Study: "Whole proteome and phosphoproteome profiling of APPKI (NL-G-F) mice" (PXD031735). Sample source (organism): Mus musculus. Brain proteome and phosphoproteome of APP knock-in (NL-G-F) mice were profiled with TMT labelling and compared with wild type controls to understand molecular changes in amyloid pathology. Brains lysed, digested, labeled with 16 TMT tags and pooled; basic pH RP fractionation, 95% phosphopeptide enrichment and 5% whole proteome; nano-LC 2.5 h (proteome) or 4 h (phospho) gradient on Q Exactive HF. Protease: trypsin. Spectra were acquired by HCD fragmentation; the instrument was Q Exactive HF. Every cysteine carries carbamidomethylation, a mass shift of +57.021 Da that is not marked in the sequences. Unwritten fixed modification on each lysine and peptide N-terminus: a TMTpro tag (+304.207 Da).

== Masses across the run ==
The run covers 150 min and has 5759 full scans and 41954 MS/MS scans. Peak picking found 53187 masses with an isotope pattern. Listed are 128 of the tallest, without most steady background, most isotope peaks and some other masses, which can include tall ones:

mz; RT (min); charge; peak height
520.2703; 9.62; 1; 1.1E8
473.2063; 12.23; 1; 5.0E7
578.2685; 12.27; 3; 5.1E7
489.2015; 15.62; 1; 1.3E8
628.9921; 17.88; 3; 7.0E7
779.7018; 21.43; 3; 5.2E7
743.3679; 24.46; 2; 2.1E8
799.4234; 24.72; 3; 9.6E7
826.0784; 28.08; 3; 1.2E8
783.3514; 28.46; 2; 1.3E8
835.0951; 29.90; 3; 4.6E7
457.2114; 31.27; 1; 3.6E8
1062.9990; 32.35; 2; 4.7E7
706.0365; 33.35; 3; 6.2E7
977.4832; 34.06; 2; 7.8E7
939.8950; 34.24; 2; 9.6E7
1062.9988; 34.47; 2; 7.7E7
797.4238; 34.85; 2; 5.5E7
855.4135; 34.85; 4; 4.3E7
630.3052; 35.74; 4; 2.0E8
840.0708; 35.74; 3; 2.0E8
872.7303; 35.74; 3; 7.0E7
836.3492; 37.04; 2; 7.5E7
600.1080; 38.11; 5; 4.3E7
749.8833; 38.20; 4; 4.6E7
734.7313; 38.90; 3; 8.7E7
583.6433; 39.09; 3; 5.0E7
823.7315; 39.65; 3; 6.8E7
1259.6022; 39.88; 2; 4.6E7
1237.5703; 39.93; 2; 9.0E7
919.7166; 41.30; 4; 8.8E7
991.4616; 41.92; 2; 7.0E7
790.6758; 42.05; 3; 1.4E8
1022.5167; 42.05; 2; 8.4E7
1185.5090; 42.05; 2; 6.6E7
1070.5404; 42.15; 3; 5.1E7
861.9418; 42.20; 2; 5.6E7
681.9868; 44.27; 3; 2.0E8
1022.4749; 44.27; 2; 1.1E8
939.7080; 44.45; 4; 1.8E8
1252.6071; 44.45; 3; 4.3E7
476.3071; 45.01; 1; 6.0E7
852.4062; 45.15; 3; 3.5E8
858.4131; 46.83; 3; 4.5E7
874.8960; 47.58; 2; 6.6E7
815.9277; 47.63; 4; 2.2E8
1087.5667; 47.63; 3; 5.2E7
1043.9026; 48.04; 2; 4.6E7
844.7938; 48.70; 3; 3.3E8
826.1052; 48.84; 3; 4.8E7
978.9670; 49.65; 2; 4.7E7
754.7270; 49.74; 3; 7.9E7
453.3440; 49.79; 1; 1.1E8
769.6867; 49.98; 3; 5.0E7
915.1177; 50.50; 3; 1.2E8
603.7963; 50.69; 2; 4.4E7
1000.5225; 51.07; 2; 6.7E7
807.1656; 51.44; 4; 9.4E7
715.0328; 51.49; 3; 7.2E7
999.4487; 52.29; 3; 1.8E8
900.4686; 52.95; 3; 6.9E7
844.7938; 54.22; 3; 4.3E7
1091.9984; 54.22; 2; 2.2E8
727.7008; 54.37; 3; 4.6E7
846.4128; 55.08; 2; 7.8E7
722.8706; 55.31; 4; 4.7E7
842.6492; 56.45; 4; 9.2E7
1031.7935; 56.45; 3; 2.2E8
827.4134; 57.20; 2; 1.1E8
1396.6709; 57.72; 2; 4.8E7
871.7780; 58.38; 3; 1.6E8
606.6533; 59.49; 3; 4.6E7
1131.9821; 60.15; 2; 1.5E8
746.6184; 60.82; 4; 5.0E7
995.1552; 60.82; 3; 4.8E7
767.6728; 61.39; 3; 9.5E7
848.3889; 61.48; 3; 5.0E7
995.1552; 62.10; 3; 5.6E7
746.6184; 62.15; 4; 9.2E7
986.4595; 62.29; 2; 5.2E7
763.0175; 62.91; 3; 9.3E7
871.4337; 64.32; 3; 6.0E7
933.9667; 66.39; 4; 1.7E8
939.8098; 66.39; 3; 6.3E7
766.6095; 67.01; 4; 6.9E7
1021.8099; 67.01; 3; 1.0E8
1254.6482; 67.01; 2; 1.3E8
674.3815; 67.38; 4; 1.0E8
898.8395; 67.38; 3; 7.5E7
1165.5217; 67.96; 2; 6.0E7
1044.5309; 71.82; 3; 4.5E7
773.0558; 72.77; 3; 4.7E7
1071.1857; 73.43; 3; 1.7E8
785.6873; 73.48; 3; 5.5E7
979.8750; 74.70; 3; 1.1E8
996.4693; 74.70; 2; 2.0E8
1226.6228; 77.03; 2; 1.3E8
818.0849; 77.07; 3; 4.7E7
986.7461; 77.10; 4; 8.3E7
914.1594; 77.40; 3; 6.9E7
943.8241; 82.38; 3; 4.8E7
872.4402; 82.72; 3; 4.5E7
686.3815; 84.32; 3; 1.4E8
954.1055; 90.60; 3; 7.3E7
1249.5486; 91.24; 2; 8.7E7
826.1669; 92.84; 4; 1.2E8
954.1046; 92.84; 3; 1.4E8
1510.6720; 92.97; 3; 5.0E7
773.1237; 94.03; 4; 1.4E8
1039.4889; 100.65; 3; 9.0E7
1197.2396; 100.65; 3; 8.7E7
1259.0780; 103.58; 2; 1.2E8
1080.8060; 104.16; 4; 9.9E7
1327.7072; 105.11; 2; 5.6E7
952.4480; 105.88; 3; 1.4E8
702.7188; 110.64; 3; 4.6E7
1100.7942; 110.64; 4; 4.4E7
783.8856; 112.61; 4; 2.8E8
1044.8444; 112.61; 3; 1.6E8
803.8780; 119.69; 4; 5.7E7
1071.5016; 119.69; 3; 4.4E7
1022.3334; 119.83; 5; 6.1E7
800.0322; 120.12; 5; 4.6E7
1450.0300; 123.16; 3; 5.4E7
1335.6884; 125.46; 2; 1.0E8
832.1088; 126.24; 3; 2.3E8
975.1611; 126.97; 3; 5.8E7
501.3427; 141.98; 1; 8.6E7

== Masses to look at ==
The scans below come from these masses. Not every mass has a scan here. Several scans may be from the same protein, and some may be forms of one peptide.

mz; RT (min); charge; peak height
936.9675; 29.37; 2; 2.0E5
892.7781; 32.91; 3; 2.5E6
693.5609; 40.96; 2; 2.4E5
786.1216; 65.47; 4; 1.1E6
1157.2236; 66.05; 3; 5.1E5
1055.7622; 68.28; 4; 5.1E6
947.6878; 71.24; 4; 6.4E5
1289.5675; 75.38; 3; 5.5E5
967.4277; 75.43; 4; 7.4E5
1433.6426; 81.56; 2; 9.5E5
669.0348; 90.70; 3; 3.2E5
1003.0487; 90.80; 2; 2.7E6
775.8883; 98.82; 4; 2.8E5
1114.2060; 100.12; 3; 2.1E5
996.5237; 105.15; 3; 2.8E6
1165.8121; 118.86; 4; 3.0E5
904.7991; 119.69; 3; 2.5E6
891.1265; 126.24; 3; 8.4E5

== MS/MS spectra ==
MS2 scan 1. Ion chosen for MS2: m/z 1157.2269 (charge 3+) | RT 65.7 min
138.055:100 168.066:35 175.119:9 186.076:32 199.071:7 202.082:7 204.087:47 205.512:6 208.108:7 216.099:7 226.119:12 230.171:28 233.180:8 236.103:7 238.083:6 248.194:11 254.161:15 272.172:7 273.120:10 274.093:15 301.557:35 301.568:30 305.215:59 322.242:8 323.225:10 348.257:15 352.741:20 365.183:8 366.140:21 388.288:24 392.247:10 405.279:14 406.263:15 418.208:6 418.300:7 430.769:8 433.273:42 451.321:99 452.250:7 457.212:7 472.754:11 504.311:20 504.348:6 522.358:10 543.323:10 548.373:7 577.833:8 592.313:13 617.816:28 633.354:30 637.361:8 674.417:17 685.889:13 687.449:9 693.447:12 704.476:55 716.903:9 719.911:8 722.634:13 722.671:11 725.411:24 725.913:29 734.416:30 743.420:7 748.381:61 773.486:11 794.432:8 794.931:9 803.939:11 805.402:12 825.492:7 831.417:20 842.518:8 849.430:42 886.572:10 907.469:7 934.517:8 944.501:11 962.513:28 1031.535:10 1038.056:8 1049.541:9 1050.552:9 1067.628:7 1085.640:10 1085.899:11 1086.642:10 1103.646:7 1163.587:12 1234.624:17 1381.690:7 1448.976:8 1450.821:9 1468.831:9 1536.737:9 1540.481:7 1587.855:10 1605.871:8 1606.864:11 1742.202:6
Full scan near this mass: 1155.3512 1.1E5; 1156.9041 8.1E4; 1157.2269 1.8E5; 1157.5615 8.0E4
First choice: QAEDTISNASSQLSS(ph)PPTSPQSS(ph)PRK as its M+1 isotope
Confidence: 70%
Next best: QAEDTISNASSQLS(ph)SPPTSPQSS(ph)PRK as its M+1 isotope (15%); QAEDTISNASS(ph)QLSSPPTSPQSS(ph)PRK as its M+1 isotope (5%)
Same sequence; the site is what is uncertain.
Peak annotations, assuming the first: 273.120 int(SNA); 305.215 intact tag; 352.741 y3²⁺; 405.279 a1; 430.769 y5-H3PO4²⁺; 433.273 b1; 451.321 y1; 504.311 b2; 543.323 y7-H3PO4²⁺; 592.313 y7²⁺; 633.354 b3; 637.361 y9-H3PO4²⁺; 685.889 y10-H3PO4²⁺; 687.449 y3-NH3; 704.476 y3; 734.416 y11-H3PO4²⁺; 748.381 b4; 831.417 b5-H2O; 849.430 b5; 934.517 a6; 944.501 b6-H2O; 962.513 b6; 1031.535 b7-H2O; 1049.541 b7; 1050.552 b7 isotope; 1085.640 y7-H3PO4; 1086.642 y7-H3PO4 isotope; 1163.587 b8; 1234.624 b9; 1536.737 b12

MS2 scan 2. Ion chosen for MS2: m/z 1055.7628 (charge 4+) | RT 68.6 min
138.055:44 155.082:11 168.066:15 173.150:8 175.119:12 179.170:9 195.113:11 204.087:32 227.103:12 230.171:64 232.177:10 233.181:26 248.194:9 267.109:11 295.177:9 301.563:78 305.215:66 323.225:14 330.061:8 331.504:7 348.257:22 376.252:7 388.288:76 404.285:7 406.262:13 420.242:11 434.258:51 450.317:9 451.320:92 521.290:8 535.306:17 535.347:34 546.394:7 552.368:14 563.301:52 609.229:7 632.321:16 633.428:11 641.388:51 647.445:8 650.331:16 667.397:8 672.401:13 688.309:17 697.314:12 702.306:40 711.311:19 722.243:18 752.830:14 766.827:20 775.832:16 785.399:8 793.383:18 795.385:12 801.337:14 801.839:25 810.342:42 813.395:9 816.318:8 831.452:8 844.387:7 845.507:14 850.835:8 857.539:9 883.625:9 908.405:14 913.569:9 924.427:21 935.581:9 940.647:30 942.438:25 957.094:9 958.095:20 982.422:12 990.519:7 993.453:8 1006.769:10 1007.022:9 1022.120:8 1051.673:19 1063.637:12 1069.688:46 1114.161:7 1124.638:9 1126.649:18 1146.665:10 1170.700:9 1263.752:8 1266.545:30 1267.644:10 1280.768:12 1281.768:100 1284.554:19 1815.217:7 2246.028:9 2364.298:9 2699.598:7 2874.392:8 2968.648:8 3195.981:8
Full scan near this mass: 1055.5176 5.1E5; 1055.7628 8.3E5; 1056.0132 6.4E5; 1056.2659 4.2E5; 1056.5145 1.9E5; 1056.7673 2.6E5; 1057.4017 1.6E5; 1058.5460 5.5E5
First choice: EESYES(ph)SGEHES(ph)LTM(ox)ESLKPDEGKK as its M+1 isotope
Confidence: 25%
Next best: EESYES(ph)SGEHESLT(ph)M(ox)ESLKPDEGKK as its M+1 isotope (25%); EESYESS(ph)GEHES(ph)LTM(ox)ESLKPDEGKK as its M+1 isotope (20%); EESYESS(ph)GEHESLT(ph)M(ox)ESLKPDEGKK as its M+1 isotope (20%)
Same sequence; the site is what is uncertain.
Peak annotations, assuming the first: 305.215 intact tag; 406.262 a1; 434.258 b1; 451.320 y1; 535.306 a2; 535.347 y4²⁺; 563.301 b2; 632.321 b3-H2O; 633.428 int(SLK); 641.388 y6²⁺; 650.331 b3; 711.311 b10-H3PO4²⁺; 775.832 b11-H3PO4²⁺; 785.399 a4; 795.385 b4-H2O; 813.395 b4; 831.452 int(PDEGK); 857.539 y7²⁺; 883.625 y2; 924.427 b5-H2O; 940.647 y3; 942.438 b5; 1022.120 y10²⁺; 1051.673 y4-H2O; 1069.688 y4; 1263.752 y6-H2O; 1281.768 y6; 1284.554 b9-H3PO4

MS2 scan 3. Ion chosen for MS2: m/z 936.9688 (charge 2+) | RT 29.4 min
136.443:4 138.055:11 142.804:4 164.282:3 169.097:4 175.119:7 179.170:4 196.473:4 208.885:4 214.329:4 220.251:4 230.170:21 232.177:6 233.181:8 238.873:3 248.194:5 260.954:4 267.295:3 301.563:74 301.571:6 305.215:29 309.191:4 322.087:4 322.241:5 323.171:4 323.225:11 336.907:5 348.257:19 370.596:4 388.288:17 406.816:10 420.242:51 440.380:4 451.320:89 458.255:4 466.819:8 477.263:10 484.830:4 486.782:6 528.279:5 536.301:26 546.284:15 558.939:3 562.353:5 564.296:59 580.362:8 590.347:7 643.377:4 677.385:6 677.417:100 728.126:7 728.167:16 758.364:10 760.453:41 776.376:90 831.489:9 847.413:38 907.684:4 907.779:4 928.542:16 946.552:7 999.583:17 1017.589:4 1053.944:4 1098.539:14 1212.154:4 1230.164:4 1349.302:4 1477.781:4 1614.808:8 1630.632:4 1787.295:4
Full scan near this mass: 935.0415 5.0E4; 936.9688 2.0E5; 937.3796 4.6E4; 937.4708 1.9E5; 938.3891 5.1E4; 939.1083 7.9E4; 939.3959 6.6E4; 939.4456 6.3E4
First choice: DGSPDAPAT(ph)PEK
Confidence: 99%
Next best: none
Peak annotations: 169.097 int(AP); 305.215 intact tag; 420.242 b1; 451.320 y1; 477.263 b2; 536.301 a3; 546.284 b3-H2O; 562.353 y2-H2O; 564.296 b3; 580.362 y2; 677.417 y3; 758.364 b5-H2O; 760.453 y4-H3PO4; 776.376 b5; 831.489 y5-H3PO4; 847.413 b6; 928.542 y6-H3PO4; 999.583 y7-H3PO4; 1098.539 b9-H3PO4

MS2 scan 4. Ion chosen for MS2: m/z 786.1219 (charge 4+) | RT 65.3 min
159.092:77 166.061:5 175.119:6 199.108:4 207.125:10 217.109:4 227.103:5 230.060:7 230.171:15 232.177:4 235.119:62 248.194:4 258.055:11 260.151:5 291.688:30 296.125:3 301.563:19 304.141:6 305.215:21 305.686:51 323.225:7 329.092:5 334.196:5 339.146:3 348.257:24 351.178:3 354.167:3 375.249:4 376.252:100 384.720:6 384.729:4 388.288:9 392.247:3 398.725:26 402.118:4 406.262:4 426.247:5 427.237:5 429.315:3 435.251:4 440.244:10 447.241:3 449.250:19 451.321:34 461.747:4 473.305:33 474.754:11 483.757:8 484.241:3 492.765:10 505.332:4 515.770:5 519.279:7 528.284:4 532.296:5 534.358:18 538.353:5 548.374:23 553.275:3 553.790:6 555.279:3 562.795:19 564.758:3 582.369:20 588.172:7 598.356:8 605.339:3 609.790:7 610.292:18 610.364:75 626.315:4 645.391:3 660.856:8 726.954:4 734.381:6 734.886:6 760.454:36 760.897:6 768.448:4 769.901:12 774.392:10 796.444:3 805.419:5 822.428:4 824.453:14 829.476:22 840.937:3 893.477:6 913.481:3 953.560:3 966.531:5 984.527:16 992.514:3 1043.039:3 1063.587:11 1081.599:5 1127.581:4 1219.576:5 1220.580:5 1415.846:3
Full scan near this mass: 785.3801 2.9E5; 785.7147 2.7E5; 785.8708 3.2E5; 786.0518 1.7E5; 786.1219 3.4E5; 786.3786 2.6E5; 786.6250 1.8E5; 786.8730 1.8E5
First choice: APHWTSAS(ph)LTEAAAHPHS(ph)PEM(ox)K as its M+1 isotope
Confidence: 80%
Next best: APHWTS(ph)ASLTEAAAHPHS(ph)PEM(ox)K as its M+1 isotope (5%); APHWT(ph)SASLTEAAAHPHS(ph)PEM(ox)K as its M+1 isotope (5%)
Same sequence; the site is what is uncertain.
Peak annotations, assuming the first: 159.092 W immonium; 199.108 int(PE-CO); 207.125 int(PH-CO); 227.103 int(PE); 235.119 int(PH); 305.215 intact tag; 305.686 b3²⁺; 348.257 a1; 351.178 int(AAAH); 376.252 b1; 398.725 b4²⁺; 402.118 int(PHS(ph)); 440.244 b5-H2O²⁺; 447.241 y5-H3PO4²⁺; 449.250 b5²⁺; 451.321 y1; 473.305 b2; 483.757 b6-H2O²⁺; 492.765 b6²⁺; 515.770 y6-H3PO4²⁺; 519.279 b7-H2O²⁺; 528.284 b7²⁺; 534.358 y2-CH4SO; 562.795 b8-H3PO4²⁺; 564.758 y6²⁺; 582.369 a3; 598.356 y2; 610.364 b3; 734.381 b11-H3PO4²⁺; 734.886 b11-H3PO4²⁺ isotope; 760.454 y4-CH4SO; 768.448 a4; 769.901 b12-H3PO4²⁺; 796.444 b4; 805.419 b13-H3PO4²⁺; 824.453 y4; 840.937 b14-H3PO4²⁺; 893.477 y5-H3PO4; 984.527 b6; 1127.581 y7-H3PO4

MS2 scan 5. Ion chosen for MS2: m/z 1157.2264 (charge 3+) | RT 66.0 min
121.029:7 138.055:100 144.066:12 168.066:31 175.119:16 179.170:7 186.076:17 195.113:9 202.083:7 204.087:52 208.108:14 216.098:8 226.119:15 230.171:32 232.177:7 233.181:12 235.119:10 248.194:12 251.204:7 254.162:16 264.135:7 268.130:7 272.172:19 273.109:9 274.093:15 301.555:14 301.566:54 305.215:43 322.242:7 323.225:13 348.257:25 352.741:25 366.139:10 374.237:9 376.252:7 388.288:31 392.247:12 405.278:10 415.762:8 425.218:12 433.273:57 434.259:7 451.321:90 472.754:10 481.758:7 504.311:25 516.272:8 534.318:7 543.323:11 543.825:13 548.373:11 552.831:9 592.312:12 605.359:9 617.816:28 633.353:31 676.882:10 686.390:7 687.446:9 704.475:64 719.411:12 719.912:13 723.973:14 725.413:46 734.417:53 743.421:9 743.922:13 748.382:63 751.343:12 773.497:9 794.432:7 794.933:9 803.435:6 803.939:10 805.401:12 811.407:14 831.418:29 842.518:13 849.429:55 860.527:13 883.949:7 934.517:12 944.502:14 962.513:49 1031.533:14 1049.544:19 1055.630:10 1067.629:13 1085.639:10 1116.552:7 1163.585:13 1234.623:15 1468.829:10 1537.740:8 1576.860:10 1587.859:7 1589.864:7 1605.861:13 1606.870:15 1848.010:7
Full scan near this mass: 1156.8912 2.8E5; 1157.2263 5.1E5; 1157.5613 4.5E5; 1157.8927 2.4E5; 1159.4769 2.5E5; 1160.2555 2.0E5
First choice: QAEDTISNASSQLSS(ph)PPTSPQSS(ph)PRK as its M+1 isotope
Confidence: 55%
Next best: QAEDTISNASS(ph)QLSSPPTSPQSS(ph)PRK as its M+1 isotope (15%); QAEDTISNASSQLS(ph)SPPTSPQSS(ph)PRK as its M+1 isotope (15%); QAEDTISNAS(ph)SQLSSPPTSPQSS(ph)PRK as its M+1 isotope (5%)
Same sequence; the site is what is uncertain.
Peak annotations, assuming the first: 305.215 intact tag; 352.741 y3²⁺; 405.278 a1; 433.273 b1; 451.321 y1; 504.311 b2; 543.323 y7-H3PO4²⁺; 543.825 y7-H3PO4²⁺ isotope; 592.312 y7²⁺; 605.359 a3; 633.353 b3; 687.446 y3-NH3; 704.475 y3; 734.417 y11-H3PO4²⁺; 748.382 b4; 773.497 y4-H3PO4; 831.418 b5-H2O; 849.429 b5; 860.527 y5-H3PO4; 934.517 a6; 944.502 b6-H2O; 962.513 b6; 1031.533 b7-H2O; 1049.544 b7; 1085.639 y7-H3PO4; 1163.585 b8; 1234.623 b9

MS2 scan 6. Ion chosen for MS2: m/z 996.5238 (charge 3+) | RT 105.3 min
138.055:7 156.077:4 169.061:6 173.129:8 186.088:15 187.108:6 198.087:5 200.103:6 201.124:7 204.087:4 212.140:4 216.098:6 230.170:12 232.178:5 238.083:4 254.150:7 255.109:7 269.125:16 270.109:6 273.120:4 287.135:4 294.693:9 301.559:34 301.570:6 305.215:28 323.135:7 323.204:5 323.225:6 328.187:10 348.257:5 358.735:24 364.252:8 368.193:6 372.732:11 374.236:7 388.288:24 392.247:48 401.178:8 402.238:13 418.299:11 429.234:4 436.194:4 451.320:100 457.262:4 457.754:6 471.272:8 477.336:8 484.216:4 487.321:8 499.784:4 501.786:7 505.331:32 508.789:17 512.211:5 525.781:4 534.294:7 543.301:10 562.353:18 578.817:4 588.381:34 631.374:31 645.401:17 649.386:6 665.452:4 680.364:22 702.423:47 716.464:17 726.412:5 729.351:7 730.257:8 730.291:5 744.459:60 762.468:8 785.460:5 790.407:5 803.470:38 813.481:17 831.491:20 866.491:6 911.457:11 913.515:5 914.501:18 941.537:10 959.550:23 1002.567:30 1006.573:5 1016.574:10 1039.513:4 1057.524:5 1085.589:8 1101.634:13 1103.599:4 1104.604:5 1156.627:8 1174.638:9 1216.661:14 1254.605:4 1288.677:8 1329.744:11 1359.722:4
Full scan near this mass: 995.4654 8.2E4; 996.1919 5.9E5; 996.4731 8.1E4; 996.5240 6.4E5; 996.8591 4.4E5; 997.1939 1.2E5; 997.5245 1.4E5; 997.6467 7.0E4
First choice: SLGSLS(ph)QGSANATVLDVAQTGGHK as its M+1 isotope
Confidence: 70%
Next best: SLGS(ph)LSQGSANATVLDVAQTGGHK as its M+1 isotope (30%)
Same sequence; the site is what is uncertain.
Peak annotations, assuming the first: 173.129 int(SL-CO); 186.088 int(QG); 198.087 int(GSA-H2O); 200.103 int(AQ); 201.124 int(SL); 216.098 int(GSA); 255.109 int(QGS-H2O); 269.125 int(NAT-H2O); 273.120 int(QGS); 287.135 int(NAT); 294.693 y2²⁺; 305.215 intact tag; 323.204 y3²⁺; 328.187 int(VLD); 364.252 a1; 392.247 b1; 402.238 y5²⁺; 429.234 int(TVLD); 451.320 y1; 457.262 y6-H2O²⁺; 457.754 y6-NH3²⁺; 477.336 a2; 487.321 b2-H2O; 501.786 y7²⁺; 505.331 b2; 562.353 b3; 588.381 y2; 631.374 b4-H2O; 645.401 y3; 649.386 b4; 702.423 y4; 744.459 b5-H2O; 762.468 b5; 785.460 y5-H2O; 803.470 y5; 831.491 b6-H3PO4; 911.457 b6-H2O; 913.515 y6-H2O; 914.501 y6-NH3; 959.550 b7-H3PO4; 1002.567 y7; 1016.574 b8-H3PO4; 1039.513 b7-H2O; 1057.524 b7; 1101.634 y8; 1103.599 b9-H3PO4; 1104.604 b9-H3PO4 isotope; 1174.638 b10-H3PO4; 1216.661 y9; 1254.605 b10-H2O; 1288.677 b11-H3PO4; 1329.744 y10; 1359.722 b12-H3PO4

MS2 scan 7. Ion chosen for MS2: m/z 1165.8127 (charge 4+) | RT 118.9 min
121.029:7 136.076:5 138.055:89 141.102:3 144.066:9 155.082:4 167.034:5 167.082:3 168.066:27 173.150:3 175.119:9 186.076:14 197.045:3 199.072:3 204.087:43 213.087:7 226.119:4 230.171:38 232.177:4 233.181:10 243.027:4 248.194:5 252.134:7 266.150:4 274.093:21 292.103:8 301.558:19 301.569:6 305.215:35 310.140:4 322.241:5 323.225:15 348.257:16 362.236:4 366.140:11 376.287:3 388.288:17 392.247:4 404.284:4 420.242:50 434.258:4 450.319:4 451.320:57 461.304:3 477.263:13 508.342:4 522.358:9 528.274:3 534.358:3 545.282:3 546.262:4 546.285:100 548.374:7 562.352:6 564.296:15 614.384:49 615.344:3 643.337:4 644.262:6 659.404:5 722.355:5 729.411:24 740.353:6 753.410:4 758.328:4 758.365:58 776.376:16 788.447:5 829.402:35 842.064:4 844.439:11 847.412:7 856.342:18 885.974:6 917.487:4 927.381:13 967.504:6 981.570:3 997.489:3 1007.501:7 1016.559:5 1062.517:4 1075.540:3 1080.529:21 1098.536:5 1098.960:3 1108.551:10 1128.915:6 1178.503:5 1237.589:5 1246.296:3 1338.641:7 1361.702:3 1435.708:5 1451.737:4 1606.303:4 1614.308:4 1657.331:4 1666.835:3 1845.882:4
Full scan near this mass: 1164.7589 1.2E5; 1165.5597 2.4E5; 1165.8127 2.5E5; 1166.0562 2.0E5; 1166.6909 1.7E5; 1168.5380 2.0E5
First choice: DGS(ph)PDAPAT(ph)PEKEEVAFSEYKTETYDDYK as its M+1 isotope
Confidence: 75%
Next best: DGS(ph)PDAPATPEKEEVAFS(ph)EYKTETYDDYK as its M+1 isotope (25%)
Same sequence; the site is what is uncertain.
Peak annotations, assuming the first: 136.076 Y immonium; 213.087 int(PD); 305.215 intact tag; 392.247 a1; 420.242 b1; 451.320 y1; 477.263 b2; 534.358 int(KT); 546.262 y6-NH3²⁺; 546.285 b3-H3PO4; 562.352 int(EK); 614.384 y2; 643.337 b4-H3PO4; 644.262 b3; 659.404 int(PEK); 729.411 y3; 758.365 b5-H3PO4; 788.447 int(PEKE); 829.402 b6-H3PO4; 844.439 y4; 856.342 b5; 885.974 y9²⁺; 917.487 int(PEKEE); 927.381 b6; 967.504 y10²⁺; 997.489 b8-H3PO4; 1007.501 y5; 1016.559 int(PEKEEV); 1075.540 y12²⁺; 1108.551 y6; 1178.503 b9-H3PO4; 1237.589 y7; 1338.641 y8

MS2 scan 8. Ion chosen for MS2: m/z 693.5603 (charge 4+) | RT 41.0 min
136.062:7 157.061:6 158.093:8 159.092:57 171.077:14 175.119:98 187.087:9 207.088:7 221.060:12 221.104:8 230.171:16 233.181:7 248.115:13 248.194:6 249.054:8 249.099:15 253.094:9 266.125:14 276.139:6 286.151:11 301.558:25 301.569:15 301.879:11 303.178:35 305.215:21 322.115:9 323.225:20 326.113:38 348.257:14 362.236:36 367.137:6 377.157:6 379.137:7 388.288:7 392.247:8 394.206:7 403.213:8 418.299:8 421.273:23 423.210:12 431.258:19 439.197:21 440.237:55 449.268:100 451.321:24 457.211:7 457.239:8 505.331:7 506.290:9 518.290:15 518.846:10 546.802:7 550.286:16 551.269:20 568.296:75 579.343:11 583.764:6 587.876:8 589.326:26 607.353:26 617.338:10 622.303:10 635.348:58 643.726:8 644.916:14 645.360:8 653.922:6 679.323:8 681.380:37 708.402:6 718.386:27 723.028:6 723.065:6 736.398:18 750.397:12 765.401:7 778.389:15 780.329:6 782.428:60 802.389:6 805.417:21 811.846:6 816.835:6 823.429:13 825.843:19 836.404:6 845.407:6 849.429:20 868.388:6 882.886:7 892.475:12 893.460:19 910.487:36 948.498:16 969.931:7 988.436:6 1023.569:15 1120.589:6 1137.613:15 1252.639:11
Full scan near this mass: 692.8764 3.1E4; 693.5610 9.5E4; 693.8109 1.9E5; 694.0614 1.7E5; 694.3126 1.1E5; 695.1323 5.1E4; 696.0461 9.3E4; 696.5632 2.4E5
First choice: GSWTSCSS(ph)GSHDNIQTIQHQR as its M+1 isotope
Confidence: 30%
Next best: GSWTSCS(ph)SGSHDNIQTIQHQR as its M+1 isotope (30%); GSWTSCSSGS(ph)HDNIQTIQHQR as its M+1 isotope (25%)
Same sequence; the site is what is uncertain.
Peak annotations, assuming the first: 158.093 y1-NH3; 159.092 W immonium; 175.119 y1; 253.094 int(HD); 266.125 int(QH); 276.139 y4-NH3²⁺; 286.151 y2-NH3; 303.178 y2; 305.215 intact tag; 362.236 b1; 367.137 int(HDN); 421.273 a2; 423.210 y3-NH3; 431.258 b2-H2O; 440.237 y3; 449.268 b2; 457.239 int(NIQT); 550.286 y4-H2O; 551.269 y4-NH3; 568.296 y4; 607.353 a3; 617.338 b3-H2O; 635.348 b3; 681.380 y5; 708.402 a4; 718.386 b4-H2O; 736.398 b4; 765.401 y6-NH3; 782.428 y6; 805.417 b5-H2O; 823.429 b5; 845.407 y15-H3PO4²⁺; 892.475 y7-H2O; 893.460 y7-NH3; 910.487 y7; 1023.569 y8; 1120.589 y9-NH3; 1137.613 y9; 1252.639 y10

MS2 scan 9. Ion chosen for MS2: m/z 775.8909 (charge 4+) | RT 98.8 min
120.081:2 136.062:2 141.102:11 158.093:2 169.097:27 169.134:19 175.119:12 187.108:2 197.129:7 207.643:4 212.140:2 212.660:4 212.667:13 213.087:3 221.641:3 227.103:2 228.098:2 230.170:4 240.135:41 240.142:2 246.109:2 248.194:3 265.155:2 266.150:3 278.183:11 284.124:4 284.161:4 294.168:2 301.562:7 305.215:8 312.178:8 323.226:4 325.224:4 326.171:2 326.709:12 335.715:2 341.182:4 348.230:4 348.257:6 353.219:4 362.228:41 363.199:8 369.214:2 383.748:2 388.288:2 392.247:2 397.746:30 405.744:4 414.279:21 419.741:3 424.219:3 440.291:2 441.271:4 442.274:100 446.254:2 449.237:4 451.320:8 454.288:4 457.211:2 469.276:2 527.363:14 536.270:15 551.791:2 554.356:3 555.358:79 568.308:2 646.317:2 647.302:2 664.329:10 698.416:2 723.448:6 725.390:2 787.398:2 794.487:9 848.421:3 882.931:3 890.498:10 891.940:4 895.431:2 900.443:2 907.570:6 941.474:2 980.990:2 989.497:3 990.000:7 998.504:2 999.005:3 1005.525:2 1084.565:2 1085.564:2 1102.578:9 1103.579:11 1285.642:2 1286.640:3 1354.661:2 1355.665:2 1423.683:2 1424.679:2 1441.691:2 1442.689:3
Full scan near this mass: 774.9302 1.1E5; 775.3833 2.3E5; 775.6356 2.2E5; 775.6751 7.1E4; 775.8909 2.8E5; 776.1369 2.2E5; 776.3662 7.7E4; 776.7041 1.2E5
First choice: HIPAALPVSGTLSS(ph)S(ph)NPDLLQSHHR as its M+2 isotope
Confidence: 15%
Next best: HIPAALPVS(ph)GTLSSS(ph)NPDLLQSHHR as its M+2 isotope (15%); HIPAALPVS(ph)GTLSS(ph)SNPDLLQSHHR as its M+2 isotope (15%); HIPAALPVS(ph)GTLS(ph)SSNPDLLQSHHR as its M+2 isotope (10%)
Same sequence; the site is what is uncertain.
Peak annotations, assuming the first: 141.102 int(PA-CO); 158.093 y1-NH3; 169.097 int(PA); 169.134 int(PV-CO); 175.119 y1; 187.108 int(VS); 197.129 int(PV); 213.087 int(PD); 221.641 b1²⁺; 228.098 int(SGT-H2O); 240.135 int(PAA); 246.109 int(SGT); 266.150 int(PVS-H2O); 278.183 b2²⁺; 284.161 int(PVS); 294.168 y2-H2O; 305.215 intact tag; 312.178 y2; 326.171 int(PDL); 326.709 b3²⁺; 341.182 int(PVSG); 353.219 b4-H2O²⁺; 362.228 b4²⁺; 397.746 b5²⁺; 414.279 a1; 442.274 b1; 449.237 y3; 454.288 b6²⁺; 527.363 a2; 536.270 y4; 551.791 y9²⁺; 555.358 b2; 646.317 y5-H2O; 647.302 y5-NH3; 664.329 y5; 723.448 b4; 794.487 b5; 890.498 y7; 907.570 b6; 1005.525 y8; 1084.565 y9-H2O; 1085.564 y9-H2O isotope; 1102.578 y9; 1103.579 y9 isotope; 1285.642 y11-H3PO4; 1286.640 y11-H3PO4 isotope

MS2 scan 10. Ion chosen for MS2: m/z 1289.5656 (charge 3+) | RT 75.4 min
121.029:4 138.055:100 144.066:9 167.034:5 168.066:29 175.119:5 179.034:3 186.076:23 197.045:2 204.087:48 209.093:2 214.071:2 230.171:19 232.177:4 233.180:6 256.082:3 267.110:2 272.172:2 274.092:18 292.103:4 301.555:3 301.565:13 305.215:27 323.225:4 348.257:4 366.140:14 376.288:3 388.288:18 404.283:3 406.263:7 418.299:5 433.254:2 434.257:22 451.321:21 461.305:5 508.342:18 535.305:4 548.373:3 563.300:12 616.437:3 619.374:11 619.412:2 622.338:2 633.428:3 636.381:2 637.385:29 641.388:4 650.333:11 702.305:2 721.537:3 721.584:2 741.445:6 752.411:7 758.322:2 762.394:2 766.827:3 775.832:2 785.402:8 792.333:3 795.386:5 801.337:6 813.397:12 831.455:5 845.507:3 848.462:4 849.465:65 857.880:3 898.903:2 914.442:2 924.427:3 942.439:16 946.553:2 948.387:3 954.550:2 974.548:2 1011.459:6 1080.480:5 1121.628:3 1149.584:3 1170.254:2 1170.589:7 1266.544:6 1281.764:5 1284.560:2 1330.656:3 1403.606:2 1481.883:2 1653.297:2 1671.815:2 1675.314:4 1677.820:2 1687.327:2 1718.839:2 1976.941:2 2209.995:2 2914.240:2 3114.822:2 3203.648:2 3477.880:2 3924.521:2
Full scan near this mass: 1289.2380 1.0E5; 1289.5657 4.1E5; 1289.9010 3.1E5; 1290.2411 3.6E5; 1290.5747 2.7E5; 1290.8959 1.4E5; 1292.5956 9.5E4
First choice: EESYES(ph)SGEHES(ph)LT(ph)M(ox)ESLKPDEGK
Confidence: 85%
Next best: EESYESS(ph)GEHES(ph)LT(ph)M(ox)ESLKPDEGK (5%)
Same sequence; the site is what is uncertain.
Peak annotations, assuming the first: 305.215 intact tag; 406.263 a1; 434.257 b1; 451.321 y1; 508.342 y2; 535.305 a2; 563.300 b2; 619.374 y3-H2O; 622.338 a3; 633.428 int(SLK); 637.385 y3; 641.388 y6²⁺; 650.333 b3; 741.445 y8²⁺; 752.411 y4; 775.832 b11-H3PO4²⁺; 785.402 a4; 795.386 b4-H2O; 813.397 b4; 831.455 y5-H2O; 849.465 y5; 914.442 a5; 924.427 b5-H2O; 942.439 b5; 1011.459 b6-H3PO4; 1281.764 y6; 1284.560 b9-H3PO4; 1330.656 y18-H3PO4²⁺; 1481.883 y8

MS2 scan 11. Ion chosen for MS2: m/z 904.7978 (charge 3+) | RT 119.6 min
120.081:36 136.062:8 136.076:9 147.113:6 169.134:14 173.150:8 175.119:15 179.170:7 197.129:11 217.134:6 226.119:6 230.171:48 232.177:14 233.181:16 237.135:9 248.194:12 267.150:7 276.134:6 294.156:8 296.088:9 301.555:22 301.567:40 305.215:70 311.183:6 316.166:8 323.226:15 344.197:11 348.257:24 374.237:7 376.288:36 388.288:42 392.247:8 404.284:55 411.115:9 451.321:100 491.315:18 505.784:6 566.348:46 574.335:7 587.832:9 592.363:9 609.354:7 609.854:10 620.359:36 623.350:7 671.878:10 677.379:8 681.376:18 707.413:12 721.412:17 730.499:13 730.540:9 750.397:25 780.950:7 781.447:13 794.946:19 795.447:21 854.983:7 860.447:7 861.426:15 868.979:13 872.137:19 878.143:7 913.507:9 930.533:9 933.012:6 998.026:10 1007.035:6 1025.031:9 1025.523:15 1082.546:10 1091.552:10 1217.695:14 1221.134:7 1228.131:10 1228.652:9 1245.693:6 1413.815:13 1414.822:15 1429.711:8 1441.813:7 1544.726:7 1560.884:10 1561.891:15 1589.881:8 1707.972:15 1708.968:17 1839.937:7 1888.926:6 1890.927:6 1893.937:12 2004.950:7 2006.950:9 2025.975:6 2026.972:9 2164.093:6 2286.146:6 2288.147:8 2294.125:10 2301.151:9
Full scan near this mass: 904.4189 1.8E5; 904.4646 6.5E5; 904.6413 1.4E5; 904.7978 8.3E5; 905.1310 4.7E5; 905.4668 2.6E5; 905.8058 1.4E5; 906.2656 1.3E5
First choice: VSEGPRPFAPVFFQS(ph)DDK as its M+1 isotope
Confidence: 99%
Next best: none
Peak annotations: 120.081 F immonium; 305.215 intact tag; 311.183 int(GPR); 316.166 int(PFA); 344.197 int(PVF); 376.288 a1; 404.284 b1; 451.321 y1; 491.315 b2; 505.784 b7-NH3²⁺; 566.348 y2; 587.832 b8²⁺; 592.363 a3; 620.359 b3; 623.350 b9²⁺; 671.878 b10²⁺; 677.379 b4; 681.376 y3; 721.412 b11²⁺; 750.397 y4-H3PO4; 794.946 b12²⁺; 795.447 b12²⁺ isotope; 913.507 b6-NH3; 930.533 b6; 1025.523 y6-H3PO4; 1217.695 a9; 1245.693 b9; 1413.815 a11; 1414.822 a11 isotope; 1441.813 b11

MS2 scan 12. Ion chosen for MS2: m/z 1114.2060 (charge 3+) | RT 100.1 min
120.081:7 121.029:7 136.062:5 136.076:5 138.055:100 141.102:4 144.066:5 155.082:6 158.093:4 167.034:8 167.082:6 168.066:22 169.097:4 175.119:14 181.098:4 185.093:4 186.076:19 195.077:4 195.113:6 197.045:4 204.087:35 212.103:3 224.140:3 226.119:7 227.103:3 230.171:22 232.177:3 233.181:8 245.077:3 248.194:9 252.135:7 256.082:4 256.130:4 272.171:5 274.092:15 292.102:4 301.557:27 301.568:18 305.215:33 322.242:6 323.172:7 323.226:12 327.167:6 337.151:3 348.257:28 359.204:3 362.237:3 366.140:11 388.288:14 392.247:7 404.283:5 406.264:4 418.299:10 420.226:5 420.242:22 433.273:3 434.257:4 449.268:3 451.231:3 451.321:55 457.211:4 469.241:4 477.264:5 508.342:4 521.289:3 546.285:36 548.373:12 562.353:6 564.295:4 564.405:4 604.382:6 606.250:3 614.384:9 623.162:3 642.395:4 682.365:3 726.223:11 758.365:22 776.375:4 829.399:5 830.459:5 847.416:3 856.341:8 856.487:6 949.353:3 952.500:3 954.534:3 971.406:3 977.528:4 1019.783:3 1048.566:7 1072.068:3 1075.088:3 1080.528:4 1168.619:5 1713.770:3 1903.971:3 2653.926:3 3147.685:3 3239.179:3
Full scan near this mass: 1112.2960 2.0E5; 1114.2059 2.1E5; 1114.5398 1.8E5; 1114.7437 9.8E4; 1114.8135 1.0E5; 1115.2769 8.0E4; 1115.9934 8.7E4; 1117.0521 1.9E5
First choice: DGS(ph)PDAPAT(ph)PEKEEVAFSEYK as its M+1 isotope
Confidence: 80%
Next best: none
Peak annotations: 120.081 F immonium; 136.076 Y immonium; 305.215 intact tag; 392.247 a1; 420.242 b1; 449.268 a2; 451.321 y1; 477.264 b2; 546.285 b3-H3PO4; 614.384 y2; 758.365 b5-H3PO4; 829.399 b6-H3PO4; 830.459 y4; 856.341 b5; 977.528 y5; 1048.566 y6

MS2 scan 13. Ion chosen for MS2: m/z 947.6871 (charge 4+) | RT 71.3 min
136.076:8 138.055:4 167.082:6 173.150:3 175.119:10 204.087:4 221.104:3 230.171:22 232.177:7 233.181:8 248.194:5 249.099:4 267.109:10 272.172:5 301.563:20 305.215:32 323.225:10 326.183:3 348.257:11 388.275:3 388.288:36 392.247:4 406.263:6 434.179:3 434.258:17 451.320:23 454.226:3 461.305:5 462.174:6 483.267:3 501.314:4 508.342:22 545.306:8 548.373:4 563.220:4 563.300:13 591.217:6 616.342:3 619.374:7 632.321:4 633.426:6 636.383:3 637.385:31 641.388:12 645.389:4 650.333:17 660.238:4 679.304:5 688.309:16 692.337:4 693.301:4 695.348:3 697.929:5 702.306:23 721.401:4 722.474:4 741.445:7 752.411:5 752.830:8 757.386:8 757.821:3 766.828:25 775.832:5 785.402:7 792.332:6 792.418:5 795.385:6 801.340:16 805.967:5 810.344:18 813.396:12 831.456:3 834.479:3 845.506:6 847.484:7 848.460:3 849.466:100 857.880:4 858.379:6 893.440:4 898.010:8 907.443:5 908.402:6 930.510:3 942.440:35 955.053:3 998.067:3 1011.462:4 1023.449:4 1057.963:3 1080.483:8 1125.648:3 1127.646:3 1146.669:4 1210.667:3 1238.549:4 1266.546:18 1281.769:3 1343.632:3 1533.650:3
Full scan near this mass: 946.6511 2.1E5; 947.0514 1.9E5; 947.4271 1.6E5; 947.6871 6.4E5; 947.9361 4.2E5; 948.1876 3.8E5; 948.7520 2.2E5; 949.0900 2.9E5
First choice: EESYES(ph)SGEHES(ph)LTM(ox)ESLKPDEGK as its M+1 isotope
Confidence: 25%
Next best: EESYESS(ph)GEHES(ph)LTM(ox)ESLKPDEGK as its M+1 isotope (25%); EESYES(ph)SGEHESLT(ph)M(ox)ESLKPDEGK as its M+1 isotope (20%); EESYESS(ph)GEHESLT(ph)M(ox)ESLKPDEGK as its M+1 isotope (20%)
Same sequence; the site is what is uncertain.
Peak annotations, assuming the first: 136.076 Y immonium; 305.215 intact tag; 406.263 a1; 434.258 b1; 451.320 y1; 508.342 y2; 563.300 b2; 619.374 y3-H2O; 632.321 b3-H2O; 633.426 int(SLK); 637.385 y3; 641.388 y6²⁺; 645.389 int(KPD); 650.333 b3; 697.929 y7²⁺; 741.445 y8²⁺; 752.411 y4; 775.832 b11-H3PO4²⁺; 785.402 a4; 795.385 b4-H2O; 805.967 y9²⁺; 813.396 b4; 831.456 y5-H2O; 849.466 y5; 893.440 y18³⁺; 942.440 b5; 1011.462 b6-H3PO4; 1281.769 y6

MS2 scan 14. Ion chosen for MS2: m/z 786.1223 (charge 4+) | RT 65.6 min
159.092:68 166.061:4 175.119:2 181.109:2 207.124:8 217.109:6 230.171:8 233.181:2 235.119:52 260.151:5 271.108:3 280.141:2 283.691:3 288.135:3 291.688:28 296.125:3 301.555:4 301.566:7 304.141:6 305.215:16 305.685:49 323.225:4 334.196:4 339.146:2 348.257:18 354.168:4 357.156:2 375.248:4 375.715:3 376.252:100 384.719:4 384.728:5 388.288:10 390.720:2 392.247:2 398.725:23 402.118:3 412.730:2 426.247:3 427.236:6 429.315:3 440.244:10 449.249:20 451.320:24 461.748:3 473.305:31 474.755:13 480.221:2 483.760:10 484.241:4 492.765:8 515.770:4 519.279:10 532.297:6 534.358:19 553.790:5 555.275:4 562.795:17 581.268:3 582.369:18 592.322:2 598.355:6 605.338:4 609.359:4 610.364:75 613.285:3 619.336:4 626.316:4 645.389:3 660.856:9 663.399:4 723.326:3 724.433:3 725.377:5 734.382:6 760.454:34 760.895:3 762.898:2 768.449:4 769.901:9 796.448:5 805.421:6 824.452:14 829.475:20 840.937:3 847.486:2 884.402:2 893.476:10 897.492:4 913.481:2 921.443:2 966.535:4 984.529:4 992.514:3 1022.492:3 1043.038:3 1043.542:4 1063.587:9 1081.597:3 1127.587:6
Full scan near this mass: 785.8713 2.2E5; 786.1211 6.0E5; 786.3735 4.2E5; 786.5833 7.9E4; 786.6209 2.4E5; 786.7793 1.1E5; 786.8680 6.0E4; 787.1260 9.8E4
First choice: APHWTS(ph)ASLTEAAAHPHS(ph)PEM(ox)K as its M+1 isotope
Confidence: 60%
Next best: APHWTSAS(ph)LTEAAAHPHS(ph)PEM(ox)K as its M+1 isotope (35%)
Same sequence; the site is what is uncertain.
Peak annotations, assuming the first: 159.092 W immonium; 207.124 int(PH-CO); 235.119 int(PH); 280.141 int(AAH); 288.135 int(WT); 305.215 intact tag; 305.685 b3²⁺; 348.257 a1; 376.252 b1; 398.725 b4²⁺; 402.118 int(PHS(ph)); 412.730 y4²⁺; 440.244 b5-H2O²⁺; 449.249 b5²⁺; 451.320 y1; 473.305 b2; 483.760 b6-H3PO4²⁺; 515.770 y6-H3PO4²⁺; 519.279 b7-H3PO4²⁺; 534.358 y2-CH4SO; 562.795 b8-H3PO4²⁺; 582.369 a3; 598.355 y2; 610.364 b3; 613.285 y7²⁺; 619.336 b9-H3PO4²⁺; 663.399 y3-CH4SO; 734.382 b11-H3PO4²⁺; 760.454 y4-CH4SO; 768.449 a4; 769.901 b12-H3PO4²⁺; 796.448 b4; 805.421 b13-H3PO4²⁺; 824.452 y4; 840.937 b14-H3PO4²⁺; 893.476 y5-H3PO4; 897.492 b5; 1127.587 y7-H3PO4

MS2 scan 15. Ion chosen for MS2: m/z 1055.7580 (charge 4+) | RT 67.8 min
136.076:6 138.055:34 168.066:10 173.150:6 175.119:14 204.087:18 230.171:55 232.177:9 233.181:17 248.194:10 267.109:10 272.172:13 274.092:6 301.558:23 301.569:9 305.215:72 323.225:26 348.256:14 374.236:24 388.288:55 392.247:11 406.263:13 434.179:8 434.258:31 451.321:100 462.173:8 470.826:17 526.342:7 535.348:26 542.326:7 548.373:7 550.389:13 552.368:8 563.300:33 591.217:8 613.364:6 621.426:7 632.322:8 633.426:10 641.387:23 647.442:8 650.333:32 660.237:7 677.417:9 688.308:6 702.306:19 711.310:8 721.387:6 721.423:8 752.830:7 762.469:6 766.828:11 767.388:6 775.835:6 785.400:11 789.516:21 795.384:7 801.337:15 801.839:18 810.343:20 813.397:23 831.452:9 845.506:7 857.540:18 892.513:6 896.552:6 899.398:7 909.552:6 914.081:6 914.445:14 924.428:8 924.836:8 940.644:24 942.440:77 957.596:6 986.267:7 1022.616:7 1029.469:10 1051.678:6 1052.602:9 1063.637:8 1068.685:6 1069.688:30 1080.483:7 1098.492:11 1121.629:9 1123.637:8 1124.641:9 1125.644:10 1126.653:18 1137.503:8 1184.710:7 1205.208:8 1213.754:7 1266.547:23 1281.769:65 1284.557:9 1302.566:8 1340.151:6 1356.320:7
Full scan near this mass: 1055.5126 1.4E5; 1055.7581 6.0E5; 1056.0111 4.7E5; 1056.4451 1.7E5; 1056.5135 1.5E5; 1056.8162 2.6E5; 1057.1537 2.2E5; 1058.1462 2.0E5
First choice: EESYESS(ph)GEHES(ph)LTM(ox)ESLKPDEGKK as its M+1 isotope
Confidence: 45%
Next best: EESYESS(ph)GEHESLT(ph)M(ox)ESLKPDEGKK as its M+1 isotope (35%); EESYESS(ph)GEHESLTM(ox)ES(ph)LKPDEGKK as its M+1 isotope (5%)
Same sequence; the site is what is uncertain.
Peak annotations, assuming the first: 136.076 Y immonium; 267.109 int(EH); 305.215 intact tag; 406.263 a1; 434.258 b1; 451.321 y1; 470.826 y3²⁺; 526.342 y4-H2O²⁺; 535.348 y4²⁺; 563.300 b2; 632.322 b3-H2O; 633.426 int(SLK); 641.387 y6²⁺; 650.333 b3; 711.310 b10-H3PO4²⁺; 762.469 int(ESLK); 775.835 b11-H3PO4²⁺; 785.400 a4; 795.384 b4-H2O; 813.397 b4; 831.452 int(PDEGK); 857.540 y7²⁺; 914.081 y8²⁺; 914.445 a5; 924.428 b5-H2O; 940.644 y3; 942.440 b5; 957.596 y9²⁺; 1029.469 b6; 1051.678 y4-H2O; 1069.688 y4; 1098.492 b7-H3PO4; 1184.710 y5; 1281.769 y6; 1284.557 b9-H3PO4

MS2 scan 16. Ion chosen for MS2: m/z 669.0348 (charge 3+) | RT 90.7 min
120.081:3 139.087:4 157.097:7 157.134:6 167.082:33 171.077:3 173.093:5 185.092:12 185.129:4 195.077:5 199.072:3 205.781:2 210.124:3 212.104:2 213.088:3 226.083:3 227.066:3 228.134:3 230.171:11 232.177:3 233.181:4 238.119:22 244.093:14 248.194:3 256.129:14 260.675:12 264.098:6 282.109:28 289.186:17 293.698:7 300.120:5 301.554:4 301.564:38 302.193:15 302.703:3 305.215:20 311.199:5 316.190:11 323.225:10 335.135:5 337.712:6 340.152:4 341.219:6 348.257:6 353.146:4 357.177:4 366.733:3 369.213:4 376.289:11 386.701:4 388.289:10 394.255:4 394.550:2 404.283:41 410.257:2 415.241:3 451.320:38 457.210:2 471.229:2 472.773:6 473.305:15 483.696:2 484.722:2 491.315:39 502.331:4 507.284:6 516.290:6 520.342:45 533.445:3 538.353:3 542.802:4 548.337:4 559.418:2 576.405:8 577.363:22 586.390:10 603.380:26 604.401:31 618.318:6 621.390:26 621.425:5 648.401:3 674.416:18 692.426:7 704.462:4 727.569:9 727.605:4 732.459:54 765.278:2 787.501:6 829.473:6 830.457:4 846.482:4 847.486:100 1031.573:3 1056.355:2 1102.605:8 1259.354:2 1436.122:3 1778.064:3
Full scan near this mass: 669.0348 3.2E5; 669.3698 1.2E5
First choice: VSLQDPSALATS(ph)K
Confidence: 99%
Next best: none
Peak annotations: 157.097 int(PS-CO); 157.134 int(AL-CO); 167.082 int(PS-H2O); 173.093 int(AT); 185.092 int(PS); 185.129 int(AL); 213.088 int(DP); 238.119 int(PSA-H2O); 244.093 int(QD); 256.129 int(PSA); 260.675 y2-H3PO4²⁺; 282.109 int(DPS-H2O); 300.120 int(DPS); 305.215 intact tag; 311.199 y3-H3PO4²⁺; 357.177 int(LQD); 369.213 int(PSAL); 376.289 a1; 386.701 y4-H2O²⁺; 404.283 b1; 451.320 y1; 473.305 b2-H2O; 491.315 b2; 520.342 y2-H3PO4; 576.405 a3; 586.390 b3-H2O; 604.401 b3; 618.318 y2; 621.390 y3-H3PO4; 692.426 y4-H3PO4; 704.462 a4; 732.459 b4; 829.473 b5-H2O; 830.457 b5-NH3; 847.486 b5; 1031.573 b7; 1102.605 b8

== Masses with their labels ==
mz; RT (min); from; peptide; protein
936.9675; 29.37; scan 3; DGSPDAPAT(ph)PEK; Map2
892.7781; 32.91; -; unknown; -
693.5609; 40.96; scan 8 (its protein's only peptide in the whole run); GSWTSCSS(ph)GSHDNIQTIQHQR as its M+1 isotope (site uncertain); Rapgef2 (rests on one peptide)
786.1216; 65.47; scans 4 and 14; APHWTSAS(ph)LTEAAAHPHS(ph)PEM(ox)K as its M+1 isotope (site uncertain); Map2
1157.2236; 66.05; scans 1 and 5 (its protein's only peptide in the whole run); QAEDTISNASSQLSS(ph)PPTSPQSS(ph)PRK as its M+1 isotope (site uncertain); Rapgef2 (rests on one peptide)
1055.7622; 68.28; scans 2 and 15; EESYESS(ph)GEHES(ph)LTM(ox)ESLKPDEGKK as its M+1 isotope (site uncertain); Map2
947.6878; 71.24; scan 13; EESYES(ph)SGEHES(ph)LTM(ox)ESLKPDEGK as its M+1 isotope (site uncertain); Map2
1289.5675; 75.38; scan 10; EESYES(ph)SGEHES(ph)LT(ph)M(ox)ESLKPDEGK (site uncertain); Map2
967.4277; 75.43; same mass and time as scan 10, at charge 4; EESYES(ph)SGEHES(ph)LT(ph)M(ox)ESLKPDEGK (site uncertain); Map2
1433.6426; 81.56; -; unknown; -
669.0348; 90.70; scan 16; VSLQDPSALATS(ph)K; Map2
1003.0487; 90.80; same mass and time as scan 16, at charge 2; VSLQDPSALATS(ph)K; Map2
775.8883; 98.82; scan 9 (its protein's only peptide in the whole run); HIPAALPVSGTLSS(ph)S(ph)NPDLLQSHHR as its M+2 isotope (only a guess); Rapgef2, if the peptide is right (rests on one peptide)
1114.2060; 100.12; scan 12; DGS(ph)PDAPAT(ph)PEKEEVAFSEYK as its M+1 isotope (uncertain); Map2, if the peptide is right
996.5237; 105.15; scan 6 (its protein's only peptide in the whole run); SLGSLS(ph)QGSANATVLDVAQTGGHK as its M+1 isotope (site uncertain); Rapgef2 (rests on one peptide)
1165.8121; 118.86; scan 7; DGS(ph)PDAPAT(ph)PEKEEVAFSEYKTETYDDYK as its M+1 isotope (site uncertain); Map2
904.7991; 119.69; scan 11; VSEGPRPFAPVFFQS(ph)DDK as its M+1 isotope; Map2
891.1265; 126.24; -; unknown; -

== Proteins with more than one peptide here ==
- Scans 1, 5, 6 and 8: 3 peptides of Rap guanine nucleotide exchange factor 2 (Rapgef2, Q8CHG7). These scans cover residues 930-953, 1101-1126 and 1246-1266 of its 1496 residues. Scan 9 may belong here too.
- Scans 2, 3, 4, 7, 10, 11, 13, 14, 15 and 16: 7 peptides of Microtubule-associated protein 2 (Map2, P20357). These scans cover residues 11-32, 332-362, 1134-1158 and 1350-1378 of its 1828 residues. Scan 12 may belong here too.